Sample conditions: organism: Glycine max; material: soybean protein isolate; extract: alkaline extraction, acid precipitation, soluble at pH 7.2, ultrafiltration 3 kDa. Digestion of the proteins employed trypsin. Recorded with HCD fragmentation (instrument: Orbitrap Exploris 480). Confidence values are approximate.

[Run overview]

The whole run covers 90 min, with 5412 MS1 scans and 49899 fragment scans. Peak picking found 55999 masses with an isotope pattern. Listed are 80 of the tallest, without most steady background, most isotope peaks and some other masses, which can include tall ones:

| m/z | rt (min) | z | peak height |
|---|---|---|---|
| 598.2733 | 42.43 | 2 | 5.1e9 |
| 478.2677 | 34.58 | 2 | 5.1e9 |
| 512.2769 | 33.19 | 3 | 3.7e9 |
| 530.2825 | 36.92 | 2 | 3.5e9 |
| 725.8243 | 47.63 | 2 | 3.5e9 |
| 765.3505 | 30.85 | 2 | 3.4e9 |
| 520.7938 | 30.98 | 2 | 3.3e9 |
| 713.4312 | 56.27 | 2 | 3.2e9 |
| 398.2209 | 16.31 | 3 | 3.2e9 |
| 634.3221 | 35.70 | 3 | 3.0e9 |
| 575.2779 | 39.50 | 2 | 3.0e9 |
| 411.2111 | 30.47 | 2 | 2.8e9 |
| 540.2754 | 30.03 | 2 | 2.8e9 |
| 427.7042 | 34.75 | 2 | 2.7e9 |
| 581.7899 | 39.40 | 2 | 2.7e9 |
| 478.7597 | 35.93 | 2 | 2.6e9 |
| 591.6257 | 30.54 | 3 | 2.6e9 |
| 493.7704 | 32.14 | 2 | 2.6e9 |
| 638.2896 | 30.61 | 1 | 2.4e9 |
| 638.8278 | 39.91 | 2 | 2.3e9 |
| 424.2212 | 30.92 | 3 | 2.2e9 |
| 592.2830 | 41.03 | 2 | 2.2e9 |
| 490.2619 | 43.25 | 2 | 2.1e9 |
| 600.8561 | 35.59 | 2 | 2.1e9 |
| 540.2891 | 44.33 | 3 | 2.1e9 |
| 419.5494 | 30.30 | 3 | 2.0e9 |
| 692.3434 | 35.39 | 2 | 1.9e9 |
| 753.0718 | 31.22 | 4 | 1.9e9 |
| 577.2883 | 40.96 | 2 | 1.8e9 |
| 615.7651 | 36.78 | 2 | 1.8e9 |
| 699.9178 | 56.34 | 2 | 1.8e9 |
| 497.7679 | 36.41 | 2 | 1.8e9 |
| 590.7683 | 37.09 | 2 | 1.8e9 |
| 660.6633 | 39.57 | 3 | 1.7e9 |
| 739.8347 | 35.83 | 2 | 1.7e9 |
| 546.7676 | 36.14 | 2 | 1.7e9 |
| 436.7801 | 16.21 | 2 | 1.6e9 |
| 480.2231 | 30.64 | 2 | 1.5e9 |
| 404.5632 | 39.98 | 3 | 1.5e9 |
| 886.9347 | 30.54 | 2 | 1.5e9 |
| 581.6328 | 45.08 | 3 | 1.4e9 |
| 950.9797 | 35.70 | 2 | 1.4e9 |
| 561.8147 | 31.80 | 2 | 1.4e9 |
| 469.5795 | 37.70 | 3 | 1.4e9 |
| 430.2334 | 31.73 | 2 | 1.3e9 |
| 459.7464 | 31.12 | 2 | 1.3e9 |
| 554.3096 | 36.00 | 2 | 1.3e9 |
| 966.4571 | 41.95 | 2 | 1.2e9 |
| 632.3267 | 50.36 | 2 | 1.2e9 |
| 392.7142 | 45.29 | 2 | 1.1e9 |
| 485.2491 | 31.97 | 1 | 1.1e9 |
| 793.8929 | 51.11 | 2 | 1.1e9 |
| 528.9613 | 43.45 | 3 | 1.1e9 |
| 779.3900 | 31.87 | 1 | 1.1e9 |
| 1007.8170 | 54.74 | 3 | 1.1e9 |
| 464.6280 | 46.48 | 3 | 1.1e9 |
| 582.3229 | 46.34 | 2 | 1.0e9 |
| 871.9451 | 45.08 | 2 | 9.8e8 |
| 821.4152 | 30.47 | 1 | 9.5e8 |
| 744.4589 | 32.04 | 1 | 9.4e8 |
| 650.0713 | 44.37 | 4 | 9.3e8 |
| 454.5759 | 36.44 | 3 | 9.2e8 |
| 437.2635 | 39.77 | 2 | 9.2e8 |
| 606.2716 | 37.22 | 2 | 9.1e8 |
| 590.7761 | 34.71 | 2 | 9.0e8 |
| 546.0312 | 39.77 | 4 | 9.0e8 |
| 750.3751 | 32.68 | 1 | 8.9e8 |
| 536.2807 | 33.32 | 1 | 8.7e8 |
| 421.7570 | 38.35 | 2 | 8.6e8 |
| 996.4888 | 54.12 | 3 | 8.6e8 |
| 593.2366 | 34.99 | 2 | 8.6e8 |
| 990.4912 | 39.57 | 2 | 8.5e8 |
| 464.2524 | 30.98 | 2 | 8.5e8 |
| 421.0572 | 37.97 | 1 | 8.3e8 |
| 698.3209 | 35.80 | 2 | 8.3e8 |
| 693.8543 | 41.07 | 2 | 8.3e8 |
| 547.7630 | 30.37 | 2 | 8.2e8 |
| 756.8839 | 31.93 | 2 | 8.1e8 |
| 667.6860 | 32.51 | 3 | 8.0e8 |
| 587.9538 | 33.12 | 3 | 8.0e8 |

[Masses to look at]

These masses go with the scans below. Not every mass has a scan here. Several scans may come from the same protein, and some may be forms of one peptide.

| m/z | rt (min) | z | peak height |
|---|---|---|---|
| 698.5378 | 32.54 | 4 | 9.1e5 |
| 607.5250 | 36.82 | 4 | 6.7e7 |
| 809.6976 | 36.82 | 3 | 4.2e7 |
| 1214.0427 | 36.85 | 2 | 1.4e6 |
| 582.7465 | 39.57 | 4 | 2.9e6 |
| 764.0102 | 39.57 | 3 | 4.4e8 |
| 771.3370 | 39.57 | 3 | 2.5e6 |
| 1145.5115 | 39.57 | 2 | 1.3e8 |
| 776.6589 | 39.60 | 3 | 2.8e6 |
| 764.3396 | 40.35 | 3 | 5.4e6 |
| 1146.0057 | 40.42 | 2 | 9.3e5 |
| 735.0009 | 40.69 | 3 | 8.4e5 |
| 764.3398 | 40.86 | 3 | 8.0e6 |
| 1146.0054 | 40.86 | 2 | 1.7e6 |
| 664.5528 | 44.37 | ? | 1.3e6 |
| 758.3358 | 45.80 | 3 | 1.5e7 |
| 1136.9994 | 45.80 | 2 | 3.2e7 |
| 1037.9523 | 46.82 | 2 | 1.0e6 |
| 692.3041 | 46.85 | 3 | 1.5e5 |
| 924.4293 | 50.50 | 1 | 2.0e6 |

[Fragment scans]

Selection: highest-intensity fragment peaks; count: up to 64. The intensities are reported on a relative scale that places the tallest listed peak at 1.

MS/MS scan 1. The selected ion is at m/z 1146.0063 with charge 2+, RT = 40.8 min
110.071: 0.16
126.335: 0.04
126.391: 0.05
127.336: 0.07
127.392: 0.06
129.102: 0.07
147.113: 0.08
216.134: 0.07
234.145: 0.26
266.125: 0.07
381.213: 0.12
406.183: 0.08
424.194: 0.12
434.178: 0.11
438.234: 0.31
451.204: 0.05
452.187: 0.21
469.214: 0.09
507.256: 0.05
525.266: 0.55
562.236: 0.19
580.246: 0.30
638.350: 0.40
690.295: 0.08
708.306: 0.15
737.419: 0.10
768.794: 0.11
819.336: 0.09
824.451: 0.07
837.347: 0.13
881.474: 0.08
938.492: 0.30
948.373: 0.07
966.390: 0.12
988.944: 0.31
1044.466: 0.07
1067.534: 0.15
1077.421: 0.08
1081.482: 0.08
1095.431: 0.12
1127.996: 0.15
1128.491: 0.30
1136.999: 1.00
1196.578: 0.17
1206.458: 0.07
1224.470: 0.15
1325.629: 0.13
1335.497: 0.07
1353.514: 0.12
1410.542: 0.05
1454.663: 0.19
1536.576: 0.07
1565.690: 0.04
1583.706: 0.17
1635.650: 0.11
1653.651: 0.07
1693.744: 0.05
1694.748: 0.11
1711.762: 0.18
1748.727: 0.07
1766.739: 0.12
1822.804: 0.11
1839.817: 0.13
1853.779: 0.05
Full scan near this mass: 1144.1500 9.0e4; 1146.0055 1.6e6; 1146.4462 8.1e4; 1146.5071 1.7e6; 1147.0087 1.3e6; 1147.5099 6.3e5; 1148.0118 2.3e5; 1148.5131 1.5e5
Labelled peaks:
* 147.113 = y1
* 234.145 = y2
* 381.213 = y3
* 438.234 = y4
* 525.266 = y5
* 638.350 = y6
* 737.419 = y7
* 824.451 = y8
* 881.474 = y9
* 938.492 = y10
* 1067.534 = y11
* 1196.578 = y12
* 1325.629 = y13
* 1454.663 = y14
* 1583.706 = y15
* 1711.762 = y16
* 1839.817 = y17
* 988.944 = y18(2+)
* 1081.482 = y20(2+)
* 452.187 = b4
* 580.246 = b5
* 708.306 = b6
* 837.347 = b7
* 966.390 = b8
* 1095.431 = b9
* 1224.470 = b10
* 1353.514 = b11
* 1410.542 = b12
* 1653.651 = b15
* 1766.739 = b16
* 1853.779 = b17
* 129.102 = y1-H2O
* 216.134 = y2-H2O
* 507.256 = y5-H2O
* 1565.690 = y15-H2O
* 1693.744 = y16-H2O
* 1694.748 = y16-NH3
* 1822.804 = y17-NH3
* 1044.466 = y19-NH3(2+)
* 434.178 = b4-H2O
* 562.236 = b5-H2O
* 690.295 = b6-H2O
* 819.336 = b7-H2O
* 948.373 = b8-H2O
* 1077.421 = b9-H2O
* 1206.458 = b10-H2O
* 1335.497 = b11-H2O
* 1536.576 = b14-H2O
* 768.794 = b14-H2O(2+)
* 1635.650 = b15-H2O
* 1748.727 = b16-H2O
* 424.194 = a4
* 1136.999 = precursor-H2O(2+)
* 266.125 = internal QH
* 451.204 = internal GQHQ
* 110.071 = immonium H
Top hit: Q[Deamidated]GQHQQEEEEEGGSVLSGFSK, secure, 99%
Protein: Glycinin G4 (GY4, P02858)

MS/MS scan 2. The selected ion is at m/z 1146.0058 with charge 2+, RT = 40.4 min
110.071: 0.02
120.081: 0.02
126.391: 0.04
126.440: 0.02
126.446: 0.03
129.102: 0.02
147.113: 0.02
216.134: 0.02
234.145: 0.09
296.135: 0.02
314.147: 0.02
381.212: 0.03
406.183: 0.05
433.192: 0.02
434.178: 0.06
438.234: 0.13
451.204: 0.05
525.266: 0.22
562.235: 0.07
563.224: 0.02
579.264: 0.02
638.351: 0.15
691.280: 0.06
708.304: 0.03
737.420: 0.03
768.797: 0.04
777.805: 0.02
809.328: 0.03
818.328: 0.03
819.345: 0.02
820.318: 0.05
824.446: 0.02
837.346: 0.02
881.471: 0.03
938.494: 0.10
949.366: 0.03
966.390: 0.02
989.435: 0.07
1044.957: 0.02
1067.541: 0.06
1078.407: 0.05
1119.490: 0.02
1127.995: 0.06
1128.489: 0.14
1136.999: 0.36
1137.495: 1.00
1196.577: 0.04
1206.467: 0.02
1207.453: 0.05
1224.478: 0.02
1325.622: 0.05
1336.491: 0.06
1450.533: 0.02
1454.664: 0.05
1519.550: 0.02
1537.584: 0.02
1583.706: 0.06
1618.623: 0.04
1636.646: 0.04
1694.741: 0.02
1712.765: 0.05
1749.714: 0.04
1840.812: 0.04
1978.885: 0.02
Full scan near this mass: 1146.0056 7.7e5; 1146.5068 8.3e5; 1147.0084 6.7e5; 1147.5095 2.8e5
The same precursor as scan 1 and at about the same time. A modification may sit on another residue here, which would move the fragments between the two sites. Shared peaks include that scan's y8, y9, y10, y11, y12, y13, y14 and y15.
Labelled peaks:
* 147.113 = y1
* 234.145 = y2
* 381.212 = y3
* 438.234 = y4
* 525.266 = y5
* 638.351 = y6
* 737.420 = y7
* 824.446 = y8
* 881.471 = y9
* 938.494 = y10
* 1067.541 = y11
* 1196.577 = y12
* 1325.622 = y13
* 1454.664 = y14
* 1583.706 = y15
* 1840.812 = y17
* 989.435 = y18(2+)
* 314.147 = b3
* 451.204 = b4
* 579.264 = b5
* 708.304 = b6
* 837.346 = b7
* 966.390 = b8
* 1224.478 = b10
* 777.805 = b14(2+)
* 129.102 = y1-H2O
* 216.134 = y2-H2O
* 1694.741 = y16-H2O
* 1044.957 = y19-NH3(2+)
* 296.135 = b3-H2O
* 433.192 = b4-H2O
* 434.178 = b4-NH3
* 562.235 = b5-NH3
* 691.280 = b6-NH3
* 819.345 = b7-H2O
* 820.318 = b7-NH3
* 949.366 = b8-NH3
* 1078.407 = b9-NH3
* 1206.467 = b10-H2O
* 1207.453 = b10-NH3
* 1336.491 = b11-NH3
* 1450.533 = b13-NH3
* 768.797 = b14-H2O(2+)
* 1636.646 = b15-NH3
* 818.328 = b15-H2O(2+)
* 1749.714 = b16-NH3
* 1136.999 = precursor-H2O(2+)
* 1137.495 = precursor-NH3(2+)
* 110.071 = immonium H
* 120.081 = immonium F
Top hit: QGQHQQ[Deamidated]EEEEEGGSVLSGFSK, probable, 95%
Protein: Glycinin G4 (GY4, P02858)

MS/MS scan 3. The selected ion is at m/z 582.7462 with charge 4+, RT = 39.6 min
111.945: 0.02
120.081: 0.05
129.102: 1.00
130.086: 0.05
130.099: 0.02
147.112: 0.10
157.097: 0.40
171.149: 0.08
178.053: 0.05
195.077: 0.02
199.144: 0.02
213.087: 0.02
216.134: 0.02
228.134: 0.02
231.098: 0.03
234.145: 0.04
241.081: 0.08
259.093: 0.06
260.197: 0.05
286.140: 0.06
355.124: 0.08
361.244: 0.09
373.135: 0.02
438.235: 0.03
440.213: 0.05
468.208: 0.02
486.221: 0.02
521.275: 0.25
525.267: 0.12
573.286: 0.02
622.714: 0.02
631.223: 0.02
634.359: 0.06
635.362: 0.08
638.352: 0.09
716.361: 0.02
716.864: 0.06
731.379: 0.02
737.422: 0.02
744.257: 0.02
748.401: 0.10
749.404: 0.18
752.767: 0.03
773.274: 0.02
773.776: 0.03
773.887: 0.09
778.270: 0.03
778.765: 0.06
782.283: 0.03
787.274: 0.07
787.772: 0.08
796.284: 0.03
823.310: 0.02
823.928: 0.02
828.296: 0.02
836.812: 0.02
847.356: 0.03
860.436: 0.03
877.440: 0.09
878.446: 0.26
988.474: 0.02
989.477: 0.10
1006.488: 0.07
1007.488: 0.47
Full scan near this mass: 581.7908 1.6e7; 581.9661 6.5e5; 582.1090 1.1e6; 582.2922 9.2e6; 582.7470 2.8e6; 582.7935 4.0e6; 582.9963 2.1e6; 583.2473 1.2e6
Labelled peaks:
* 147.112 = y1
* 234.145 = y2
* 438.235 = y4
* 525.267 = y5
* 638.352 = y6
* 737.422 = y7
* 631.223 = b10(2+)
* 752.767 = b13(2+)
* 796.284 = b14(2+)
* 129.102 = y1-H2O
* 130.086 = y1-NH3
* 216.134 = y2-H2O
* 622.714 = b10-NH3(2+)
* 744.257 = b13-NH3(2+)
* 787.274 = b14-H2O(2+)
* 787.772 = b14-NH3(2+)
* 836.812 = b15-H2O(2+)
* 120.081 = immonium F
Top hit: QGQHQQEEEEEGGSVLSGFSK with a calcium ion in place of two protons (+37.947 Da) (unlocalised), uncertain, 40%
Protein: Glycinin G4 (GY4, P02858), if the peptide is right

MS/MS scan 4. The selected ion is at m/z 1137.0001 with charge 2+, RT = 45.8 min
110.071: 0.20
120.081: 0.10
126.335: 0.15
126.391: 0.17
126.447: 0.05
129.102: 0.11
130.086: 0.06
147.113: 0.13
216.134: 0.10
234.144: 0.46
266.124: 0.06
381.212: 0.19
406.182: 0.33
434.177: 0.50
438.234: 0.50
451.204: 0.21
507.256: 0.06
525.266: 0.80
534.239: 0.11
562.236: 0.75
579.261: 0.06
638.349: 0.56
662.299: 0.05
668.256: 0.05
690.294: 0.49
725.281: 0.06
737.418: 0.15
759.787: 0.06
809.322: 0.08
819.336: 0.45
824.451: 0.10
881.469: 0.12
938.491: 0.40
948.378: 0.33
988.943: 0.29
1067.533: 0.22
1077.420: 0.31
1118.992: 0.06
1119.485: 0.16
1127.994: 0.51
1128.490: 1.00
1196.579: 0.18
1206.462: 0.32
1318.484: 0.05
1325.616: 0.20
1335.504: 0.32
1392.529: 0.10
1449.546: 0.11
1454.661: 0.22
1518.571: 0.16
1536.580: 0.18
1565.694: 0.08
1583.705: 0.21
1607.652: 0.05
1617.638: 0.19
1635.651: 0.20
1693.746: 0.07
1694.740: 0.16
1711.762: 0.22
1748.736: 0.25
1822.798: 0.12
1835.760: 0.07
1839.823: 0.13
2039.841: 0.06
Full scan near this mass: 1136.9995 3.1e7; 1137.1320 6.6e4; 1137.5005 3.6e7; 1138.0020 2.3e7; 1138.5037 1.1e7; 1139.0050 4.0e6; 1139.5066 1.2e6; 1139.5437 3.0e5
Compared with scan 2, this peptide measures about 18.01 Da lighter. Recurring here: scan 2's y8, y9, y10, y11, y12, y13, y14 and y15. Moved by the same mass: that scan's b6 to 690.294, b7 to 819.336, b8 to 948.378, b10 to 1206.462.
Labelled peaks:
* 147.113 = y1
* 234.144 = y2
* 381.212 = y3
* 438.234 = y4
* 525.266 = y5
* 638.349 = y6
* 737.418 = y7
* 824.451 = y8
* 881.469 = y9
* 938.491 = y10
* 1067.533 = y11
* 1196.579 = y12
* 1325.616 = y13
* 1454.661 = y14
* 1583.705 = y15
* 1711.762 = y16
* 1839.823 = y17
* 988.943 = y18(2+)
* 434.177 = b4
* 562.236 = b5
* 690.294 = b6
* 819.336 = b7
* 948.378 = b8
* 1077.420 = b9
* 1206.462 = b10
* 1335.504 = b11
* 668.256 = b11(2+)
* 1392.529 = b12
* 1449.546 = b13
* 725.281 = b13(2+)
* 1536.580 = b14
* 1635.651 = b15
* 1748.736 = b16
* 1835.760 = b17
* 2039.841 = b19
* 129.102 = y1-H2O
* 130.086 = y1-NH3
* 216.134 = y2-H2O
* 507.256 = y5-H2O
* 1565.694 = y15-H2O
* 1693.746 = y16-H2O
* 1694.740 = y16-NH3
* 1822.798 = y17-NH3
* 1318.484 = b11-NH3
* 1518.571 = b14-H2O
* 759.787 = b14-H2O(2+)
* 1617.638 = b15-H2O
* 809.322 = b15-H2O(2+)
* 406.182 = a4
* 534.239 = a5
* 662.299 = a6
* 1607.652 = a15
* 1127.994 = precursor-H2O(2+)
* 1128.490 = precursor-NH3(2+)
* 266.124 = internal QH
* 451.204 = internal GQHQ
* 110.071 = immonium H
* 120.081 = immonium F
Top hit: [Gln->pyro-Glu]-QGQHQQEEEEEGGSVLSGFSK, secure, 99%
Protein: Glycinin G4 (GY4, P02858)

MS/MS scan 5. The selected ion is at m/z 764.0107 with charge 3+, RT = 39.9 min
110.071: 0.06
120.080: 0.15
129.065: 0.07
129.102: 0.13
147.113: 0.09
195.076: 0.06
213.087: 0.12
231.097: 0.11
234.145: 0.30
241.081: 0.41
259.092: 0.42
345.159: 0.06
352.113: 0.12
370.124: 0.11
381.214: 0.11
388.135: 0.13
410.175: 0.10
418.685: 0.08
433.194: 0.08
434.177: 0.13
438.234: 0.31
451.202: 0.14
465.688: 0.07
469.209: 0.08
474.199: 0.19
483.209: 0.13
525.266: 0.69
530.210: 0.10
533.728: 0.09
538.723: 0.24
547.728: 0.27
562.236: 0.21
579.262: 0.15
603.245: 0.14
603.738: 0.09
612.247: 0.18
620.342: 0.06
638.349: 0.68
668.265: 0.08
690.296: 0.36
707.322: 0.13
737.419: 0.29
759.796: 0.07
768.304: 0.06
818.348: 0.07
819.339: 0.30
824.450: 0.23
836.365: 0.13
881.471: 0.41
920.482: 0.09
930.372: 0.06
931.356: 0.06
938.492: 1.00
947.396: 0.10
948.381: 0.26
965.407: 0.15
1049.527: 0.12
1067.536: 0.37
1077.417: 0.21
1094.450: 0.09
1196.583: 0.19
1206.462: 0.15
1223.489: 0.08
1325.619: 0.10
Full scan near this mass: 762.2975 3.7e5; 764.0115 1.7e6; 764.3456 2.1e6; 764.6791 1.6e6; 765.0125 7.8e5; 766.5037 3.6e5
Relative to scan 2, the neutral mass is about 0.99 Da lighter. Shared peaks include scan 2's y6, y7, y8, y9, y10, y11, y12 and y13. Shifted by that mass: scan 2's b6 to 707.322, b7 to 836.365, b8 to 965.407, b10 to 1223.489.
Labelled peaks:
* 147.113 = y1
* 234.145 = y2
* 381.214 = y3
* 438.234 = y4
* 525.266 = y5
* 638.349 = y6
* 737.419 = y7
* 824.450 = y8
* 881.471 = y9
* 938.492 = y10
* 1067.536 = y11
* 1196.583 = y12
* 1325.619 = y13
* 451.202 = b4
* 579.262 = b5
* 707.322 = b6
* 836.365 = b7
* 418.685 = b7(2+)
* 965.407 = b8
* 483.209 = b8(2+)
* 1094.450 = b9
* 547.728 = b9(2+)
* 1223.489 = b10
* 612.247 = b10(2+)
* 129.102 = y1-H2O
* 620.342 = y6-H2O
* 920.482 = y10-H2O
* 1049.527 = y11-H2O
* 433.194 = b4-H2O
* 434.177 = b4-NH3
* 562.236 = b5-NH3
* 690.296 = b6-NH3
* 345.159 = b6-H2O(2+)
* 818.348 = b7-H2O
* 819.339 = b7-NH3
* 410.175 = b7-NH3(2+)
* 947.396 = b8-H2O
* 948.381 = b8-NH3
* 474.199 = b8-H2O(2+)
* 1077.417 = b9-NH3
* 538.723 = b9-H2O(2+)
* 1206.462 = b10-NH3
* 603.245 = b10-H2O(2+)
* 603.738 = b10-NH3(2+)
* 768.304 = b14-H2O(2+)
* 231.097 = internal EE-CO
* 241.081 = internal EE-H2O
* 259.092 = internal EE
* 370.124 = internal EEE-H2O
* 388.135 = internal EEE
* 110.071 = immonium H
* 120.080 = immonium F
Top hit: QGQHQQEEEEEGGSVLSGFSK, secure, 99%
Protein: Glycinin G4 (GY4, P02858)

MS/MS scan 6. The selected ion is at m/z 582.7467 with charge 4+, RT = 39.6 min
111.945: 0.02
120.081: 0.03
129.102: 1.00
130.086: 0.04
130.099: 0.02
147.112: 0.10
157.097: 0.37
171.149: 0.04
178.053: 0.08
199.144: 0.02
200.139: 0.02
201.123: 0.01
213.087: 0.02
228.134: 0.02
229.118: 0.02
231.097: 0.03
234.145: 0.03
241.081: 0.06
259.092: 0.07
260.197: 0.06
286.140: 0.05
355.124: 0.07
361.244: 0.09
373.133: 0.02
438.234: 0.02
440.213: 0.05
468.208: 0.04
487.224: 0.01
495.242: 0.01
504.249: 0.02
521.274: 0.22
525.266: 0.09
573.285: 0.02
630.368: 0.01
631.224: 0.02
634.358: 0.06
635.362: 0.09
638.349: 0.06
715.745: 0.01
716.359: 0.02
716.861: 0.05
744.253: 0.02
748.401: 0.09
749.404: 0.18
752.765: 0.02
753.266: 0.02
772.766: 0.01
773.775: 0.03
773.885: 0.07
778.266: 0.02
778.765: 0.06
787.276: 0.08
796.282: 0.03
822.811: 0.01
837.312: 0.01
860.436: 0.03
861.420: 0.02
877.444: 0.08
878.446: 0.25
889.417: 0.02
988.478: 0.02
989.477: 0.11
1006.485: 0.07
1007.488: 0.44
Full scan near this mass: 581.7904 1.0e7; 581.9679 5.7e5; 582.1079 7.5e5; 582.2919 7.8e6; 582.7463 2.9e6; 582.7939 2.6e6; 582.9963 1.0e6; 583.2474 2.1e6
Labelled peaks:
* 147.112 = y1
* 234.145 = y2
* 438.234 = y4
* 525.266 = y5
* 638.349 = y6
* 631.224 = b10(2+)
* 752.765 = b13(2+)
* 796.282 = b14(2+)
* 129.102 = y1-H2O
* 130.086 = y1-NH3
* 715.745 = b12-NH3(2+)
* 744.253 = b13-NH3(2+)
* 787.276 = b14-H2O(2+)
* 120.081 = immonium F
* 753.266 = b13(2+)+i
Top hit: QGQHQQEEEEEGGSVLSGFSK + a calcium ion in place of two protons (+37.947 Da) (site open), uncertain, 40%
Protein: Glycinin G4 (GY4, P02858), if the peptide is right

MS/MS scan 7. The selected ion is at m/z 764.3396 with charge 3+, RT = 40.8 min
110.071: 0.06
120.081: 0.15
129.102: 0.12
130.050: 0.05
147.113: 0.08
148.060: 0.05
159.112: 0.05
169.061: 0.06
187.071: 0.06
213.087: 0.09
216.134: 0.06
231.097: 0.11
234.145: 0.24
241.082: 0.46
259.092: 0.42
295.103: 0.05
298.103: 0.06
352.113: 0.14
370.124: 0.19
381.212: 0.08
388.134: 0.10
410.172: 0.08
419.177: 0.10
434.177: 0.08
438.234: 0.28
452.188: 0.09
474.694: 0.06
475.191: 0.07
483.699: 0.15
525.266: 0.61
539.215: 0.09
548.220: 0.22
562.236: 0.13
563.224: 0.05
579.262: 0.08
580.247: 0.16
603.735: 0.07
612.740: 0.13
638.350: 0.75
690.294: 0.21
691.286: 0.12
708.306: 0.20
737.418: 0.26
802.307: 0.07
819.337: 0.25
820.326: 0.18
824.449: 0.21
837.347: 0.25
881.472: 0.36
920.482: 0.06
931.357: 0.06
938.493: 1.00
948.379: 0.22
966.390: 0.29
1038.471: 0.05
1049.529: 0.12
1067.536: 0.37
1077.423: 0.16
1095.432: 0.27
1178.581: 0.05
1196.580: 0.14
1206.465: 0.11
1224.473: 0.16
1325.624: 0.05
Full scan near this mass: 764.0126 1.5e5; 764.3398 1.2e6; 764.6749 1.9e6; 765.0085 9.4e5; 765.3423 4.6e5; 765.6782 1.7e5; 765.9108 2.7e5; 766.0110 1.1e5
The same neutral mass as scan 2, in a different charge state and at about the same time. A modification may sit on another residue here, which would move the fragments between the two sites. The peaks in common include that scan's y6, y7, y8, y9, y10, y11, y12 and y13.
Labelled peaks:
* 147.113 = y1
* 234.145 = y2
* 381.212 = y3
* 438.234 = y4
* 525.266 = y5
* 638.350 = y6
* 737.418 = y7
* 824.449 = y8
* 881.472 = y9
* 938.493 = y10
* 1067.536 = y11
* 1196.580 = y12
* 1325.624 = y13
* 187.071 = b2
* 452.188 = b4
* 580.247 = b5
* 708.306 = b6
* 837.347 = b7
* 419.177 = b7(2+)
* 966.390 = b8
* 483.699 = b8(2+)
* 1095.432 = b9
* 548.220 = b9(2+)
* 1224.473 = b10
* 612.740 = b10(2+)
* 129.102 = y1-H2O
* 216.134 = y2-H2O
* 920.482 = y10-H2O
* 1049.529 = y11-H2O
* 169.061 = b2-H2O
* 298.103 = b3-NH3
* 434.177 = b4-H2O
* 562.236 = b5-H2O
* 563.224 = b5-NH3
* 690.294 = b6-H2O
* 819.337 = b7-H2O
* 820.326 = b7-NH3
* 410.172 = b7-H2O(2+)
* 948.379 = b8-H2O
* 474.694 = b8-H2O(2+)
* 1077.423 = b9-H2O
* 539.215 = b9-H2O(2+)
* 1206.465 = b10-H2O
* 603.735 = b10-H2O(2+)
* 231.097 = internal EE-CO
* 241.082 = internal EE-H2O
* 259.092 = internal EE
* 370.124 = internal EEE-H2O
* 388.134 = internal EEE
* 110.071 = immonium H
* 120.081 = immonium F
* 475.191 = b8-H2O(2+)+i
Top hit: Q[Deamidated]GQHQQEEEEEGGSVLSGFSK, probable, 95% / QGQ[Deamidated]HQQEEEEEGGSVLSGFSK, outside chance, 5%
The doubt is over which residue is modified.
Protein: Glycinin G4 (GY4, P02858)

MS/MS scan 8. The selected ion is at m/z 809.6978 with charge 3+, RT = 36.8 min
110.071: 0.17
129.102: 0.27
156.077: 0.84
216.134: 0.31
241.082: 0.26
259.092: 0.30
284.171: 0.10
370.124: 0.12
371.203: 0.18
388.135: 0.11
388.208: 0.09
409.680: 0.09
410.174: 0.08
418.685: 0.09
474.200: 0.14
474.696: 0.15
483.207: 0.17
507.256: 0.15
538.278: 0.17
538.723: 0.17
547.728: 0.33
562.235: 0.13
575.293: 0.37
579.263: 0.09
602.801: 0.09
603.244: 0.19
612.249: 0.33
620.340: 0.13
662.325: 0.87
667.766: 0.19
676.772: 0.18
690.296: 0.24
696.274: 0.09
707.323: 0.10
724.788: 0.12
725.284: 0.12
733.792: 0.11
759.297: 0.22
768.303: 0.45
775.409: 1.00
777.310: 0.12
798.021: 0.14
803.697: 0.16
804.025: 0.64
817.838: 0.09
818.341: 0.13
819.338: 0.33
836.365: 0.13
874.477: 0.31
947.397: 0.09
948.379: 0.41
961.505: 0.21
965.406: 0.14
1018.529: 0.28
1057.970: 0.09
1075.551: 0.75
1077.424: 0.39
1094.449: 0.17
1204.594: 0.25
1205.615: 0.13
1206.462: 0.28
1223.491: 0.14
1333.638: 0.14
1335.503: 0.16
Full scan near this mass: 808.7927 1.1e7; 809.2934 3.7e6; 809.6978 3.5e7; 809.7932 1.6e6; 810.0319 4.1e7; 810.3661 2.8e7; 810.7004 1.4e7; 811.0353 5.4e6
Against scan 5, the neutral mass is about 137.06 Da heavier. Recurring here: scan 5's b7, b7(2+), b8, b8(2+), b9, b9(2+), b10 and b10(2+). Shifted by that mass: scan 5's y1 to 284.171 (y2 here), y2 to 371.203 (y3 here), y4 to 575.293 (y5 here), y5 to 662.325 (y6 here), y6 to 775.409 (y7 here).
Labelled peaks:
* 156.077 = y1
* 284.171 = y2
* 371.203 = y3
* 575.293 = y5
* 662.325 = y6
* 775.409 = y7
* 388.208 = y7(2+)
* 874.477 = y8
* 961.505 = y9
* 1018.529 = y10
* 1075.551 = y11
* 538.278 = y11(2+)
* 1204.594 = y12
* 602.801 = y12(2+)
* 1333.638 = y13
* 579.263 = b5
* 707.323 = b6
* 836.365 = b7
* 418.685 = b7(2+)
* 965.406 = b8
* 483.207 = b8(2+)
* 1094.449 = b9
* 547.728 = b9(2+)
* 1223.491 = b10
* 612.249 = b10(2+)
* 676.772 = b11(2+)
* 733.792 = b13(2+)
* 777.310 = b14(2+)
* 562.235 = b5-NH3
* 690.296 = b6-NH3
* 819.338 = b7-NH3
* 409.680 = b7-H2O(2+)
* 410.174 = b7-NH3(2+)
* 947.397 = b8-H2O
* 948.379 = b8-NH3
* 474.200 = b8-H2O(2+)
* 474.696 = b8-NH3(2+)
* 1077.424 = b9-NH3
* 538.723 = b9-H2O(2+)
* 1206.462 = b10-NH3
* 603.244 = b10-H2O(2+)
* 1335.503 = b11-NH3
* 667.766 = b11-H2O(2+)
* 696.274 = b12-H2O(2+)
* 724.788 = b13-H2O(2+)
* 725.284 = b13-NH3(2+)
* 768.303 = b14-H2O(2+)
* 817.838 = b15-H2O(2+)
* 803.697 = precursor-H2O(3+)
* 804.025 = precursor-NH3(3+)
* 216.134 = internal SK
* 241.082 = internal EE-H2O
* 259.092 = internal EE
* 370.124 = internal EEE-H2O
* 388.135 = internal EEE
* 110.071 = immonium H
* 818.341 = b15-H2O(2+)+i
Top hit: QGQHQQEEEEEGGSVLSGFSKH, secure, 99%
Protein: Glycinin G4 (GY4, P02858)

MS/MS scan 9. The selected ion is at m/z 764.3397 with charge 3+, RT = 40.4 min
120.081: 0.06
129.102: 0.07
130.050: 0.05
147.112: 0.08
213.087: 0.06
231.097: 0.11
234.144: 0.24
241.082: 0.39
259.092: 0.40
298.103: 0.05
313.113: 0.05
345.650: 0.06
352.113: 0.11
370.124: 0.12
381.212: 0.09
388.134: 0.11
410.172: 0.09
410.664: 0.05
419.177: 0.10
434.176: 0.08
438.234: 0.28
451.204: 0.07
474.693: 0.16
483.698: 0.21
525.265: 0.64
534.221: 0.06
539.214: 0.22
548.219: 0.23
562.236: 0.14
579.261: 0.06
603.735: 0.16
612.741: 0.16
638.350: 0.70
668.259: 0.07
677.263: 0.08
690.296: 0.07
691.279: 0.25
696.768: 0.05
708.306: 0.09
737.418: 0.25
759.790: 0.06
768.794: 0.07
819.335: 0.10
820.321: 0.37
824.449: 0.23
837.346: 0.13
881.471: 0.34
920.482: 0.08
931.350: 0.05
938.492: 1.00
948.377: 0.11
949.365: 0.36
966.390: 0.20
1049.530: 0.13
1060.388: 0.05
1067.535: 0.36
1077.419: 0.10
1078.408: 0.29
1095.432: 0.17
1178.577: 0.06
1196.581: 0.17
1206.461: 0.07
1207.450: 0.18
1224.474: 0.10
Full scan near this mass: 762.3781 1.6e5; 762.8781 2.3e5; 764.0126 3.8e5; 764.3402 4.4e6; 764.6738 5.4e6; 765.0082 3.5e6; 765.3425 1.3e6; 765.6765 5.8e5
Same neutral mass as scan 2, at another charge and at about the same time. Recurring here: that scan's y5, y6, y7, y8, y9, y10, y11 and y12.
Labelled peaks:
* 147.112 = y1
* 234.144 = y2
* 381.212 = y3
* 438.234 = y4
* 525.265 = y5
* 638.350 = y6
* 737.418 = y7
* 824.449 = y8
* 881.471 = y9
* 938.492 = y10
* 1067.535 = y11
* 1196.581 = y12
* 451.204 = b4
* 579.261 = b5
* 708.306 = b6
* 837.346 = b7
* 419.177 = b7(2+)
* 966.390 = b8
* 483.698 = b8(2+)
* 1095.432 = b9
* 548.219 = b9(2+)
* 1224.474 = b10
* 612.741 = b10(2+)
* 677.263 = b11(2+)
* 129.102 = y1-H2O
* 920.482 = y10-H2O
* 1049.530 = y11-H2O
* 434.176 = b4-NH3
* 562.236 = b5-NH3
* 690.296 = b6-H2O
* 691.279 = b6-NH3
* 345.650 = b6-H2O(2+)
* 819.335 = b7-H2O
* 820.321 = b7-NH3
* 410.172 = b7-H2O(2+)
* 410.664 = b7-NH3(2+)
* 948.377 = b8-H2O
* 949.365 = b8-NH3
* 474.693 = b8-H2O(2+)
* 1077.419 = b9-H2O
* 1078.408 = b9-NH3
* 539.214 = b9-H2O(2+)
* 1206.461 = b10-H2O
* 1207.450 = b10-NH3
* 603.735 = b10-H2O(2+)
* 668.259 = b11-H2O(2+)
* 696.768 = b12-H2O(2+)
* 768.794 = b14-H2O(2+)
* 231.097 = internal Q[Deamidated]E-CO
* 241.082 = internal Q[Deamidated]E-H2O
* 259.092 = internal Q[Deamidated]E
* 370.124 = internal Q[Deamidated]EE-H2O
* 388.134 = internal Q[Deamidated]EE
* 120.081 = immonium F
Top hit: QGQHQQ[Deamidated]EEEEEGGSVLSGFSK, probable, 90% / QGQHQ[Deamidated]QEEEEEGGSVLSGFSK, outside chance, 5%
The doubt is over which residue is modified.
Protein: Glycinin G4 (GY4, P02858)

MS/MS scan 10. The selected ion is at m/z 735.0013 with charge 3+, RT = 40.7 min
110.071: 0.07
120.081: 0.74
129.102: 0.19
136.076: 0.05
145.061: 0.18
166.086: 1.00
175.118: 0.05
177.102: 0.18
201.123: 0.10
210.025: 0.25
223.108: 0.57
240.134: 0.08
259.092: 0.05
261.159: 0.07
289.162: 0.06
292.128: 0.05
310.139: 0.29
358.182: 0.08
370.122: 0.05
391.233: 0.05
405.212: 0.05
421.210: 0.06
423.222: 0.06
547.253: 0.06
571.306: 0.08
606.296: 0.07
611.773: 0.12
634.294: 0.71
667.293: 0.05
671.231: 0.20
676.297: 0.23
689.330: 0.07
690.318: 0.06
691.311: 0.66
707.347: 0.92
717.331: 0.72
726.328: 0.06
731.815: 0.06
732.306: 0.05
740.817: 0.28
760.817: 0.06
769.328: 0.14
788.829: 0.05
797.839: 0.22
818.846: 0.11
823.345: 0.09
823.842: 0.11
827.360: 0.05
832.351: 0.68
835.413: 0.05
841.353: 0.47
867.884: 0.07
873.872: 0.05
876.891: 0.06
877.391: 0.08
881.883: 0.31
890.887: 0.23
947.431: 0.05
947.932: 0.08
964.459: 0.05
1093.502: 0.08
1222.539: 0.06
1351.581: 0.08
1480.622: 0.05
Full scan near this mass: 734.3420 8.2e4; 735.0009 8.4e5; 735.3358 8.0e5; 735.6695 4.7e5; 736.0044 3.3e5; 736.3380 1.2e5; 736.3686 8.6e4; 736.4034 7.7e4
Labelled peaks:
* 166.086 = y1
* 223.108 = y2
* 310.139 = y3
* 423.222 = y4
* 835.413 = b7
* 964.459 = b8
* 1093.502 = b9
* 547.253 = b9(2+)
* 1222.539 = b10
* 611.773 = b10(2+)
* 1351.581 = b11
* 676.297 = b11(2+)
* 1480.622 = b12
* 740.817 = b12(2+)
* 769.328 = b13(2+)
* 797.839 = b14(2+)
* 841.353 = b15(2+)
* 890.887 = b16(2+)
* 947.431 = b17(2+)
* 292.128 = y3-H2O
* 405.212 = y4-H2O
* 240.134 = b2-NH3
* 120.081 = b2-H2O(2+)
* 667.293 = b11-H2O(2+)
* 731.815 = b12-H2O(2+)
* 732.306 = b12-NH3(2+)
* 760.817 = b13-NH3(2+)
* 788.829 = b14-H2O(2+)
* 832.351 = b15-H2O(2+)
* 881.883 = b16-H2O(2+)
* 145.061 = internal GS
* 201.123 = internal LS
* 259.092 = internal EE
* 110.071 = immonium H
* 947.932 = b17(2+)+i
Top hit: KQGQHQQEEEEEGGSVLSGF, secure, 99%
Protein: Glycinin G4 (GY4, P02858)

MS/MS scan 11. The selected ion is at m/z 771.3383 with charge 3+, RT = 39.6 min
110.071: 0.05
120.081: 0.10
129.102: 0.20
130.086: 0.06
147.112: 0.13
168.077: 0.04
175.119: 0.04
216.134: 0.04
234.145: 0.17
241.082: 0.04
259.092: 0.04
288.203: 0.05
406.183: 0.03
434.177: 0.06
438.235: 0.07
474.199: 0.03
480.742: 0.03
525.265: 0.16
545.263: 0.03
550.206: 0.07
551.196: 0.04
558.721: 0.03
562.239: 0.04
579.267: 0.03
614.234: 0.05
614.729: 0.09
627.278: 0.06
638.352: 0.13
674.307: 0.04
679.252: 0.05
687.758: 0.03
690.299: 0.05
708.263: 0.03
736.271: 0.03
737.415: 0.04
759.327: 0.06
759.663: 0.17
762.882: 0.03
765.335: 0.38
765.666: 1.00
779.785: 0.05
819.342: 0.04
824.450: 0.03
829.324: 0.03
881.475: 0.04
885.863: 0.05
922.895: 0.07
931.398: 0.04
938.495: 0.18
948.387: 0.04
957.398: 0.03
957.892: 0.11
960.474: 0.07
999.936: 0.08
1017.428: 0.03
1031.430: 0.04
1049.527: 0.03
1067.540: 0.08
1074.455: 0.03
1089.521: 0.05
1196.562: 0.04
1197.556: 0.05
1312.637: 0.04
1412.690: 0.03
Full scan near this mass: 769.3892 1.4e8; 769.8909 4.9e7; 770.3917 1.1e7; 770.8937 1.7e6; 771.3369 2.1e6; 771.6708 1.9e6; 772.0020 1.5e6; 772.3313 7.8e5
Compared with scan 5, this peptide measures about 21.98 Da heavier. Recurring here: that scan's y2, y4, y5, y6, y7, y8, y9 and y10. Shifted by that mass: scan 5's y11 to 1089.521.
Labelled peaks:
* 147.112 = y1
* 234.145 = y2
* 438.235 = y4
* 525.265 = y5
* 638.352 = y6
* 737.415 = y7
* 824.450 = y8
* 881.475 = y9
* 938.495 = y10
* 1089.521 = y11
* 545.263 = y11(2+)
* 674.307 = y13(2+)
* 931.398 = y17(2+)
* 999.936 = y18(2+)
* 579.267 = b5
* 687.758 = b11(2+)
* 129.102 = y1-H2O
* 130.086 = y1-NH3
* 216.134 = y2-H2O
* 922.895 = y17-NH3(2+)
* 168.077 = b2-H2O
* 434.177 = b4-NH3
* 562.239 = b5-NH3
* 690.299 = b6-NH3
* 819.342 = b7-NH3
* 948.387 = b8-NH3
* 474.199 = b8-H2O(2+)
* 679.252 = b11-NH3(2+)
* 736.271 = b13-NH3(2+)
* 779.785 = b14-NH3(2+)
* 829.324 = b15-NH3(2+)
* 885.863 = b16-NH3(2+)
* 957.398 = b18-H2O(2+)
* 957.892 = b18-NH3(2+)
* 1031.430 = b19-NH3(2+)
* 1074.455 = b20-H2O(2+)
* 765.335 = precursor-H2O(3+)
* 765.666 = precursor-NH3(3+)
* 241.082 = internal EE-H2O
* 259.092 = internal EE
* 110.071 = immonium H
* 120.081 = immonium F
Top hit: QGQHQQEEEEEGGSVLSGFSK with a sodium ion in place of a proton (+21.982 Da) (unlocalised), probable, 90%
Protein: Glycinin G4 (GY4, P02858)

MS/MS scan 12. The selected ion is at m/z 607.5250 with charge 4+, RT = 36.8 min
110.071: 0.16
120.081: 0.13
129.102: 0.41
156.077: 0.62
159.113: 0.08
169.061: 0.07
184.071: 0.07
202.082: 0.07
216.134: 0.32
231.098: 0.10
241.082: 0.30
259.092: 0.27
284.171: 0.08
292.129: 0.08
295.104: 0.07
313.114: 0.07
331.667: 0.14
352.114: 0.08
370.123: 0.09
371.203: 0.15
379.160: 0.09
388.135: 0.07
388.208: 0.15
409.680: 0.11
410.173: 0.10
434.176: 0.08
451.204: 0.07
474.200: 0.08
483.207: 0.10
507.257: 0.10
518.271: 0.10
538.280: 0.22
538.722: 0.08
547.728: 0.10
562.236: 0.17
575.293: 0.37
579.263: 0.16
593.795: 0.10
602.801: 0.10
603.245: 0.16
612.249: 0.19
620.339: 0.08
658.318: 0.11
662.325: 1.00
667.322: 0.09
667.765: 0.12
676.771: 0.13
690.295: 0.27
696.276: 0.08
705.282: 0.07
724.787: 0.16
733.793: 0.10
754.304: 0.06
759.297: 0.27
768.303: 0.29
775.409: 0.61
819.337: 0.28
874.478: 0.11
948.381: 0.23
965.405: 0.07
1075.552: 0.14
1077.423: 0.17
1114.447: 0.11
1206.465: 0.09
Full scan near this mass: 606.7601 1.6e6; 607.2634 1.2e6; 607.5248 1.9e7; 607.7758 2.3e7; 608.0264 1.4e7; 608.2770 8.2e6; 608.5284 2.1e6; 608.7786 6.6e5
Same neutral mass as scan 8, at another charge and at about the same time. The peaks in common include that scan's y5, y6, y7, y7(2+), y8, y11, y11(2+) and y12(2+).
Labelled peaks:
* 156.077 = y1
* 284.171 = y2
* 371.203 = y3
* 518.271 = y4
* 575.293 = y5
* 662.325 = y6
* 331.667 = y6(2+)
* 775.409 = y7
* 388.208 = y7(2+)
* 874.478 = y8
* 1075.552 = y11
* 538.280 = y11(2+)
* 602.801 = y12(2+)
* 667.322 = y13(2+)
* 451.204 = b4
* 579.263 = b5
* 965.405 = b8
* 483.207 = b8(2+)
* 547.728 = b9(2+)
* 612.249 = b10(2+)
* 676.771 = b11(2+)
* 705.282 = b12(2+)
* 733.793 = b13(2+)
* 593.795 = y12-H2O(2+)
* 658.318 = y13-H2O(2+)
* 169.061 = b2-NH3
* 434.176 = b4-NH3
* 562.236 = b5-NH3
* 690.295 = b6-NH3
* 819.337 = b7-NH3
* 409.680 = b7-H2O(2+)
* 410.173 = b7-NH3(2+)
* 948.381 = b8-NH3
* 474.200 = b8-H2O(2+)
* 1077.423 = b9-NH3
* 538.722 = b9-H2O(2+)
* 1206.465 = b10-NH3
* 603.245 = b10-H2O(2+)
* 667.765 = b11-H2O(2+)
* 696.276 = b12-H2O(2+)
* 724.787 = b13-H2O(2+)
* 768.303 = b14-H2O(2+)
* 184.071 = internal GGS-H2O
* 202.082 = internal GGS
* 216.134 = internal SK
* 231.098 = internal EE-CO
* 241.082 = internal EE-H2O
* 259.092 = internal EE
* 292.129 = internal SGF
* 370.123 = internal EEE-H2O
* 379.160 = internal SGFS
* 388.135 = internal EEE
* 110.071 = immonium H
* 120.081 = immonium F
Top hit: QGQHQQEEEEEGGSVLSGFSKH, secure, 99%
Protein: Glycinin G4 (GY4, P02858)

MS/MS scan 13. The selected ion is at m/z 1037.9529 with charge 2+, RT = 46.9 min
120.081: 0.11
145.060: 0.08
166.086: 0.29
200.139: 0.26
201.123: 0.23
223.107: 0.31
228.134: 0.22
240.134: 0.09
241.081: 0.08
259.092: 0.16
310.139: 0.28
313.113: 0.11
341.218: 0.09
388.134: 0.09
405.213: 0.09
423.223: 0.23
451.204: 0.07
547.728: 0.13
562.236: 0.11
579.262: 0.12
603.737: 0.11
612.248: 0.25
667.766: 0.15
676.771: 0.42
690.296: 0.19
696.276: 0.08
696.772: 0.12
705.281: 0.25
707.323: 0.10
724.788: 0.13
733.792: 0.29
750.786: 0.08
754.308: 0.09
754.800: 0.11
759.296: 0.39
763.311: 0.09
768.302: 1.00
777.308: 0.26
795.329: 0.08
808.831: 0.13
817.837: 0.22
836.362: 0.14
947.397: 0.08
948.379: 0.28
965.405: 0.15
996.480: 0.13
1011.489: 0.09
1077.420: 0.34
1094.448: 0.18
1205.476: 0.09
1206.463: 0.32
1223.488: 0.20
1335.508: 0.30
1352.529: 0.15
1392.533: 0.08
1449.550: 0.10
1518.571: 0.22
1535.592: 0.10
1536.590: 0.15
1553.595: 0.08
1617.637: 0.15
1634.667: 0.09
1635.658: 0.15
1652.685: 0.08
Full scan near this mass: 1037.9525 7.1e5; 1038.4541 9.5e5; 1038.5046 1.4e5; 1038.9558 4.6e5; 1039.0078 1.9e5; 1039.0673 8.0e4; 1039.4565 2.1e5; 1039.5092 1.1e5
Against scan 10, the neutral mass is about 128.09 Da lighter. The peaks in common include scan 10's y1, y2, y3 and y4. Moved by the same mass, divided by the ion's charge: scan 10's b7 to 707.323 (b6 here), b8 to 836.362 (b7 here), b9 to 965.405 (b8 here), b10 to 1094.448 (b9 here), b10(2+) to 547.728 (b9(2+) here).
Labelled peaks:
* 166.086 = y1
* 223.107 = y2
* 310.139 = y3
* 423.223 = y4
* 451.204 = b4
* 579.262 = b5
* 707.323 = b6
* 836.362 = b7
* 965.405 = b8
* 1094.448 = b9
* 547.728 = b9(2+)
* 1223.488 = b10
* 612.248 = b10(2+)
* 1352.529 = b11
* 676.771 = b11(2+)
* 705.281 = b12(2+)
* 733.792 = b13(2+)
* 1553.595 = b14
* 777.308 = b14(2+)
* 1652.685 = b15
* 405.213 = y4-H2O
* 562.236 = b5-NH3
* 690.296 = b6-NH3
* 947.397 = b8-H2O
* 948.379 = b8-NH3
* 1077.420 = b9-NH3
* 1205.476 = b10-H2O
* 1206.463 = b10-NH3
* 603.737 = b10-NH3(2+)
* 1335.508 = b11-NH3
* 667.766 = b11-H2O(2+)
* 1392.533 = b12-NH3
* 696.276 = b12-H2O(2+)
* 696.772 = b12-NH3(2+)
* 1449.550 = b13-NH3
* 724.788 = b13-H2O(2+)
* 1535.592 = b14-H2O
* 1536.590 = b14-NH3
* 768.302 = b14-H2O(2+)
* 1634.667 = b15-H2O
* 1635.658 = b15-NH3
* 817.837 = b15-H2O(2+)
* 145.060 = internal GS
* 201.123 = internal LS
* 241.081 = internal EE-H2O
* 259.092 = internal EE
* 388.134 = internal EEE
* 120.081 = immonium F
Top hit: QGQHQQEEEEEGGSVLSGF, secure, 99%
Protein: Glycinin G4 (GY4, P02858)

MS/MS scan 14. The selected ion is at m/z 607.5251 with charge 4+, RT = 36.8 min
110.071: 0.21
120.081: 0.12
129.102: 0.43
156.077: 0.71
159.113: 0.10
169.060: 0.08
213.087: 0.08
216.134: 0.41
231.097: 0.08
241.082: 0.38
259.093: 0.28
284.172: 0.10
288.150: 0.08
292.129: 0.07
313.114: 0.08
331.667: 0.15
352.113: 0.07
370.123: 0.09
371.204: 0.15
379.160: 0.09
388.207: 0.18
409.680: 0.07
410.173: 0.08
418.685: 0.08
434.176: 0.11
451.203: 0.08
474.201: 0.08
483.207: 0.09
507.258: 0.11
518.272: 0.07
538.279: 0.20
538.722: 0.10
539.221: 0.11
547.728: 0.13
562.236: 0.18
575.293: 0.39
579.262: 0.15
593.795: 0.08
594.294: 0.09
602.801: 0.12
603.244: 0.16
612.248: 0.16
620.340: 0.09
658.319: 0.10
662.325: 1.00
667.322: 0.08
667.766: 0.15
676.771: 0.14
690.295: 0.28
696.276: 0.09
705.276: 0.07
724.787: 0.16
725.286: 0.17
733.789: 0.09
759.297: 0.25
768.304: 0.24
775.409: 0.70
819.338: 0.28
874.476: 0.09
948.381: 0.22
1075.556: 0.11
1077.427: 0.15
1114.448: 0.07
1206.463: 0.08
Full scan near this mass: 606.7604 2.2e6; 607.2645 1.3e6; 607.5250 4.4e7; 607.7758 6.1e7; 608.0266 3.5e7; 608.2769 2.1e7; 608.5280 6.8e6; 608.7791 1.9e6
Same neutral mass as scan 8, in a different charge state and at about the same time. Recurring here: that scan's y5, y6, y7, y7(2+), y8, y11, y11(2+) and y12(2+).
Labelled peaks:
* 156.077 = y1
* 284.172 = y2
* 371.204 = y3
* 518.272 = y4
* 575.293 = y5
* 288.150 = y5(2+)
* 662.325 = y6
* 331.667 = y6(2+)
* 775.409 = y7
* 388.207 = y7(2+)
* 874.476 = y8
* 1075.556 = y11
* 538.279 = y11(2+)
* 602.801 = y12(2+)
* 667.322 = y13(2+)
* 451.203 = b4
* 579.262 = b5
* 418.685 = b7(2+)
* 483.207 = b8(2+)
* 547.728 = b9(2+)
* 612.248 = b10(2+)
* 676.771 = b11(2+)
* 705.276 = b12(2+)
* 733.789 = b13(2+)
* 593.795 = y12-H2O(2+)
* 658.319 = y13-H2O(2+)
* 169.060 = b2-NH3
* 434.176 = b4-NH3
* 562.236 = b5-NH3
* 690.295 = b6-NH3
* 819.338 = b7-NH3
* 409.680 = b7-H2O(2+)
* 410.173 = b7-NH3(2+)
* 948.381 = b8-NH3
* 474.201 = b8-H2O(2+)
* 1077.427 = b9-NH3
* 538.722 = b9-H2O(2+)
* 1206.463 = b10-NH3
* 603.244 = b10-H2O(2+)
* 667.766 = b11-H2O(2+)
* 696.276 = b12-H2O(2+)
* 724.787 = b13-H2O(2+)
* 768.304 = b14-H2O(2+)
* 216.134 = internal SK
* 231.097 = internal EE-CO
* 241.082 = internal EE-H2O
* 259.093 = internal EE
* 292.129 = internal SGF
* 379.160 = internal SGFS
* 110.071 = immonium H
* 120.081 = immonium F
* 539.221 = b9-H2O(2+)+i
* 594.294 = y12-H2O(2+)+i
* 725.286 = b13-H2O(2+)+i
Top hit: QGQHQQEEEEEGGSVLSGFSKH, secure, 99%
Protein: Glycinin G4 (GY4, P02858)

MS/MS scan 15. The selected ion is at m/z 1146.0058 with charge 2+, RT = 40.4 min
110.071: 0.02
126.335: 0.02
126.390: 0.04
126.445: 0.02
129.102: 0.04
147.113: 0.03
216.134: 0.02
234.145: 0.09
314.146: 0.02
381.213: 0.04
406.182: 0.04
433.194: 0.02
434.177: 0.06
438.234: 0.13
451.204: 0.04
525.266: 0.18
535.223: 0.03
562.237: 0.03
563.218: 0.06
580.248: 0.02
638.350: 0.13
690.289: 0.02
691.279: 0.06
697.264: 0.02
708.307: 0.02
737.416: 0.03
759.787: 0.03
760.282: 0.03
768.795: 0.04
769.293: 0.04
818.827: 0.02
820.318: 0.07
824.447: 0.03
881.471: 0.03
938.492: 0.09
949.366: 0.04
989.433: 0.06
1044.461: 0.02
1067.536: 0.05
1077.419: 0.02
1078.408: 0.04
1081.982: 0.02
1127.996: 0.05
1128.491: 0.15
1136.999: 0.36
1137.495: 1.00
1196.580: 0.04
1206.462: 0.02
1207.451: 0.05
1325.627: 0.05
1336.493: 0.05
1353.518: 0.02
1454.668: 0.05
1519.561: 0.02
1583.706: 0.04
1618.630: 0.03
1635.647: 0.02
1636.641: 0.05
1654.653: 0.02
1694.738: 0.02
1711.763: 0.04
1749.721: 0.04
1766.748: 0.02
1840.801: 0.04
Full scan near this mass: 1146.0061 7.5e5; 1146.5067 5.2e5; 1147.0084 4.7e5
Same precursor as scan 2 and at about the same time. A modification may sit on another residue here, which would move the fragments between the two sites. Recurring here: that scan's y10, y11, y12, y13, y14, y15, y17 and y18(2+).
Labelled peaks:
* 147.113 = y1
* 234.145 = y2
* 381.213 = y3
* 438.234 = y4
* 525.266 = y5
* 638.350 = y6
* 737.416 = y7
* 824.447 = y8
* 881.471 = y9
* 938.492 = y10
* 1067.536 = y11
* 1196.580 = y12
* 1325.627 = y13
* 1454.668 = y14
* 1583.706 = y15
* 1711.763 = y16
* 1840.801 = y17
* 989.433 = y18(2+)
* 1081.982 = y20(2+)
* 314.146 = b3
* 451.204 = b4
* 580.248 = b5
* 708.307 = b6
* 1353.518 = b11
* 1766.748 = b16
* 129.102 = y1-H2O
* 216.134 = y2-H2O
* 1694.738 = y16-NH3
* 1044.461 = y19-H2O(2+)
* 433.194 = b4-H2O
* 434.177 = b4-NH3
* 562.237 = b5-H2O
* 563.218 = b5-NH3
* 690.289 = b6-H2O
* 691.279 = b6-NH3
* 820.318 = b7-NH3
* 949.366 = b8-NH3
* 1077.419 = b9-H2O
* 1078.408 = b9-NH3
* 1206.462 = b10-H2O
* 1207.451 = b10-NH3
* 1336.493 = b11-NH3
* 697.264 = b12-NH3(2+)
* 768.795 = b14-H2O(2+)
* 769.293 = b14-NH3(2+)
* 1635.647 = b15-H2O
* 1636.641 = b15-NH3
* 818.827 = b15-NH3(2+)
* 1749.721 = b16-NH3
* 1136.999 = precursor-H2O(2+)
* 1137.495 = precursor-NH3(2+)
* 110.071 = immonium H
Top hit: QGQHQ[Deamidated]QEEEEEGGSVLSGFSK, secure, 99%
Protein: Glycinin G4 (GY4, P02858)

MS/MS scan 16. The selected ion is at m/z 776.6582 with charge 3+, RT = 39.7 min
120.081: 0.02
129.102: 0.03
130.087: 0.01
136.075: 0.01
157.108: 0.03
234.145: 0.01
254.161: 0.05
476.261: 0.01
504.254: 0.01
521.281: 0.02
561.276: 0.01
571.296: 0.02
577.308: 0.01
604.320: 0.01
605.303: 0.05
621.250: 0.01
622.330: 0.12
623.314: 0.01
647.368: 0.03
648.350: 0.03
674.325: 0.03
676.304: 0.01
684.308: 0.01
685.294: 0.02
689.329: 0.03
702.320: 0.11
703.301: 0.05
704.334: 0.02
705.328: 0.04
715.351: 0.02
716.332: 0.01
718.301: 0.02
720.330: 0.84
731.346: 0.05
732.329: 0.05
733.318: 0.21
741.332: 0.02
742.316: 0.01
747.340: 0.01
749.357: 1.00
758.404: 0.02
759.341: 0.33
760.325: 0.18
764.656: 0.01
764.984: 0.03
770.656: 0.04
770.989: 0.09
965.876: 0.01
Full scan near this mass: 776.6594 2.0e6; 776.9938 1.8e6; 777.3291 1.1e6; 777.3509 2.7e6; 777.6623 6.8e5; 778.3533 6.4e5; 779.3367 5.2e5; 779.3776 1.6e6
Labelled peaks:
* 234.145 = y2
* 129.102 = y1-H2O
* 130.087 = y1-NH3
* 965.876 = b18-NH3(2+)
* 770.656 = precursor-H2O(3+)
* 770.989 = precursor-NH3(3+)
* 120.081 = immonium F
Top hit: QGQHQQEEEEEGGSVLSGFSK, carrying a calcium ion in place of two protons (+37.947 Da) at an undetermined site, uncertain, 40%
Protein: Glycinin G4 (GY4, P02858), if the peptide is right

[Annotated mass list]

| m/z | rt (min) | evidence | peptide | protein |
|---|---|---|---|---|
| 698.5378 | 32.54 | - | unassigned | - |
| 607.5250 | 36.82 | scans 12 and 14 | QGQHQQEEEEEGGSVLSGFSKH | GY4 |
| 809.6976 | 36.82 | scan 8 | QGQHQQEEEEEGGSVLSGFSKH | GY4 |
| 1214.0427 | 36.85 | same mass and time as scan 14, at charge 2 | QGQHQQEEEEEGGSVLSGFSKH | GY4 |
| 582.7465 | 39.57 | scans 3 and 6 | QGQHQQEEEEEGGSVLSGFSK + a calcium ion in place of two protons (+37.947 Da) (site open) (only a guess) | GY4, if the peptide is right |
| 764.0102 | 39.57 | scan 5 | QGQHQQEEEEEGGSVLSGFSK | GY4 |
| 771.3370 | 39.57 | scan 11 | QGQHQQEEEEEGGSVLSGFSK and a sodium ion in place of a proton (+21.982 Da), position not fixed by the fragments | GY4 |
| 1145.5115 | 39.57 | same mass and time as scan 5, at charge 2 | QGQHQQEEEEEGGSVLSGFSK | GY4 |
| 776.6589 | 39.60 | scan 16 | QGQHQQEEEEEGGSVLSGFSK with a calcium ion in place of two protons (+37.947 Da) (unlocalised) (only a guess) | GY4, if the peptide is right |
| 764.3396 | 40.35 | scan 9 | QGQHQQ[Deamidated]EEEEEGGSVLSGFSK (site uncertain) | GY4 |
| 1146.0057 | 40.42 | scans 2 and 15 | QGQHQ[Deamidated]QEEEEEGGSVLSGFSK | GY4 |
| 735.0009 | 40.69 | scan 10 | KQGQHQQEEEEEGGSVLSGF | GY4 |
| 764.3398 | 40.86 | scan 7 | Q[Deamidated]GQHQQEEEEEGGSVLSGFSK (site uncertain) | GY4 |
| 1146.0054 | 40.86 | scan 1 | Q[Deamidated]GQHQQEEEEEGGSVLSGFSK | GY4 |
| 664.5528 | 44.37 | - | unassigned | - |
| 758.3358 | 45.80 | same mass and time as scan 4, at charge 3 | [Gln->pyro-Glu]-QGQHQQEEEEEGGSVLSGFSK | GY4 |
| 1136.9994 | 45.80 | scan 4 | [Gln->pyro-Glu]-QGQHQQEEEEEGGSVLSGFSK | GY4 |
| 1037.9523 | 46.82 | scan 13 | QGQHQQEEEEEGGSVLSGF | GY4 |
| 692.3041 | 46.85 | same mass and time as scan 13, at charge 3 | QGQHQQEEEEEGGSVLSGF | GY4 |
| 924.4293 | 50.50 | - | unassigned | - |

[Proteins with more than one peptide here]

- Scans 1, 2, 4, 5, 7, 8, 9, 10, 11, 12, 13, 14 and 15: 4 peptides of Glycinin G4 (GY4, P02858). These scans cover residues 214-236 of its 563 residues. Scans 3, 6 and 16 may belong here too.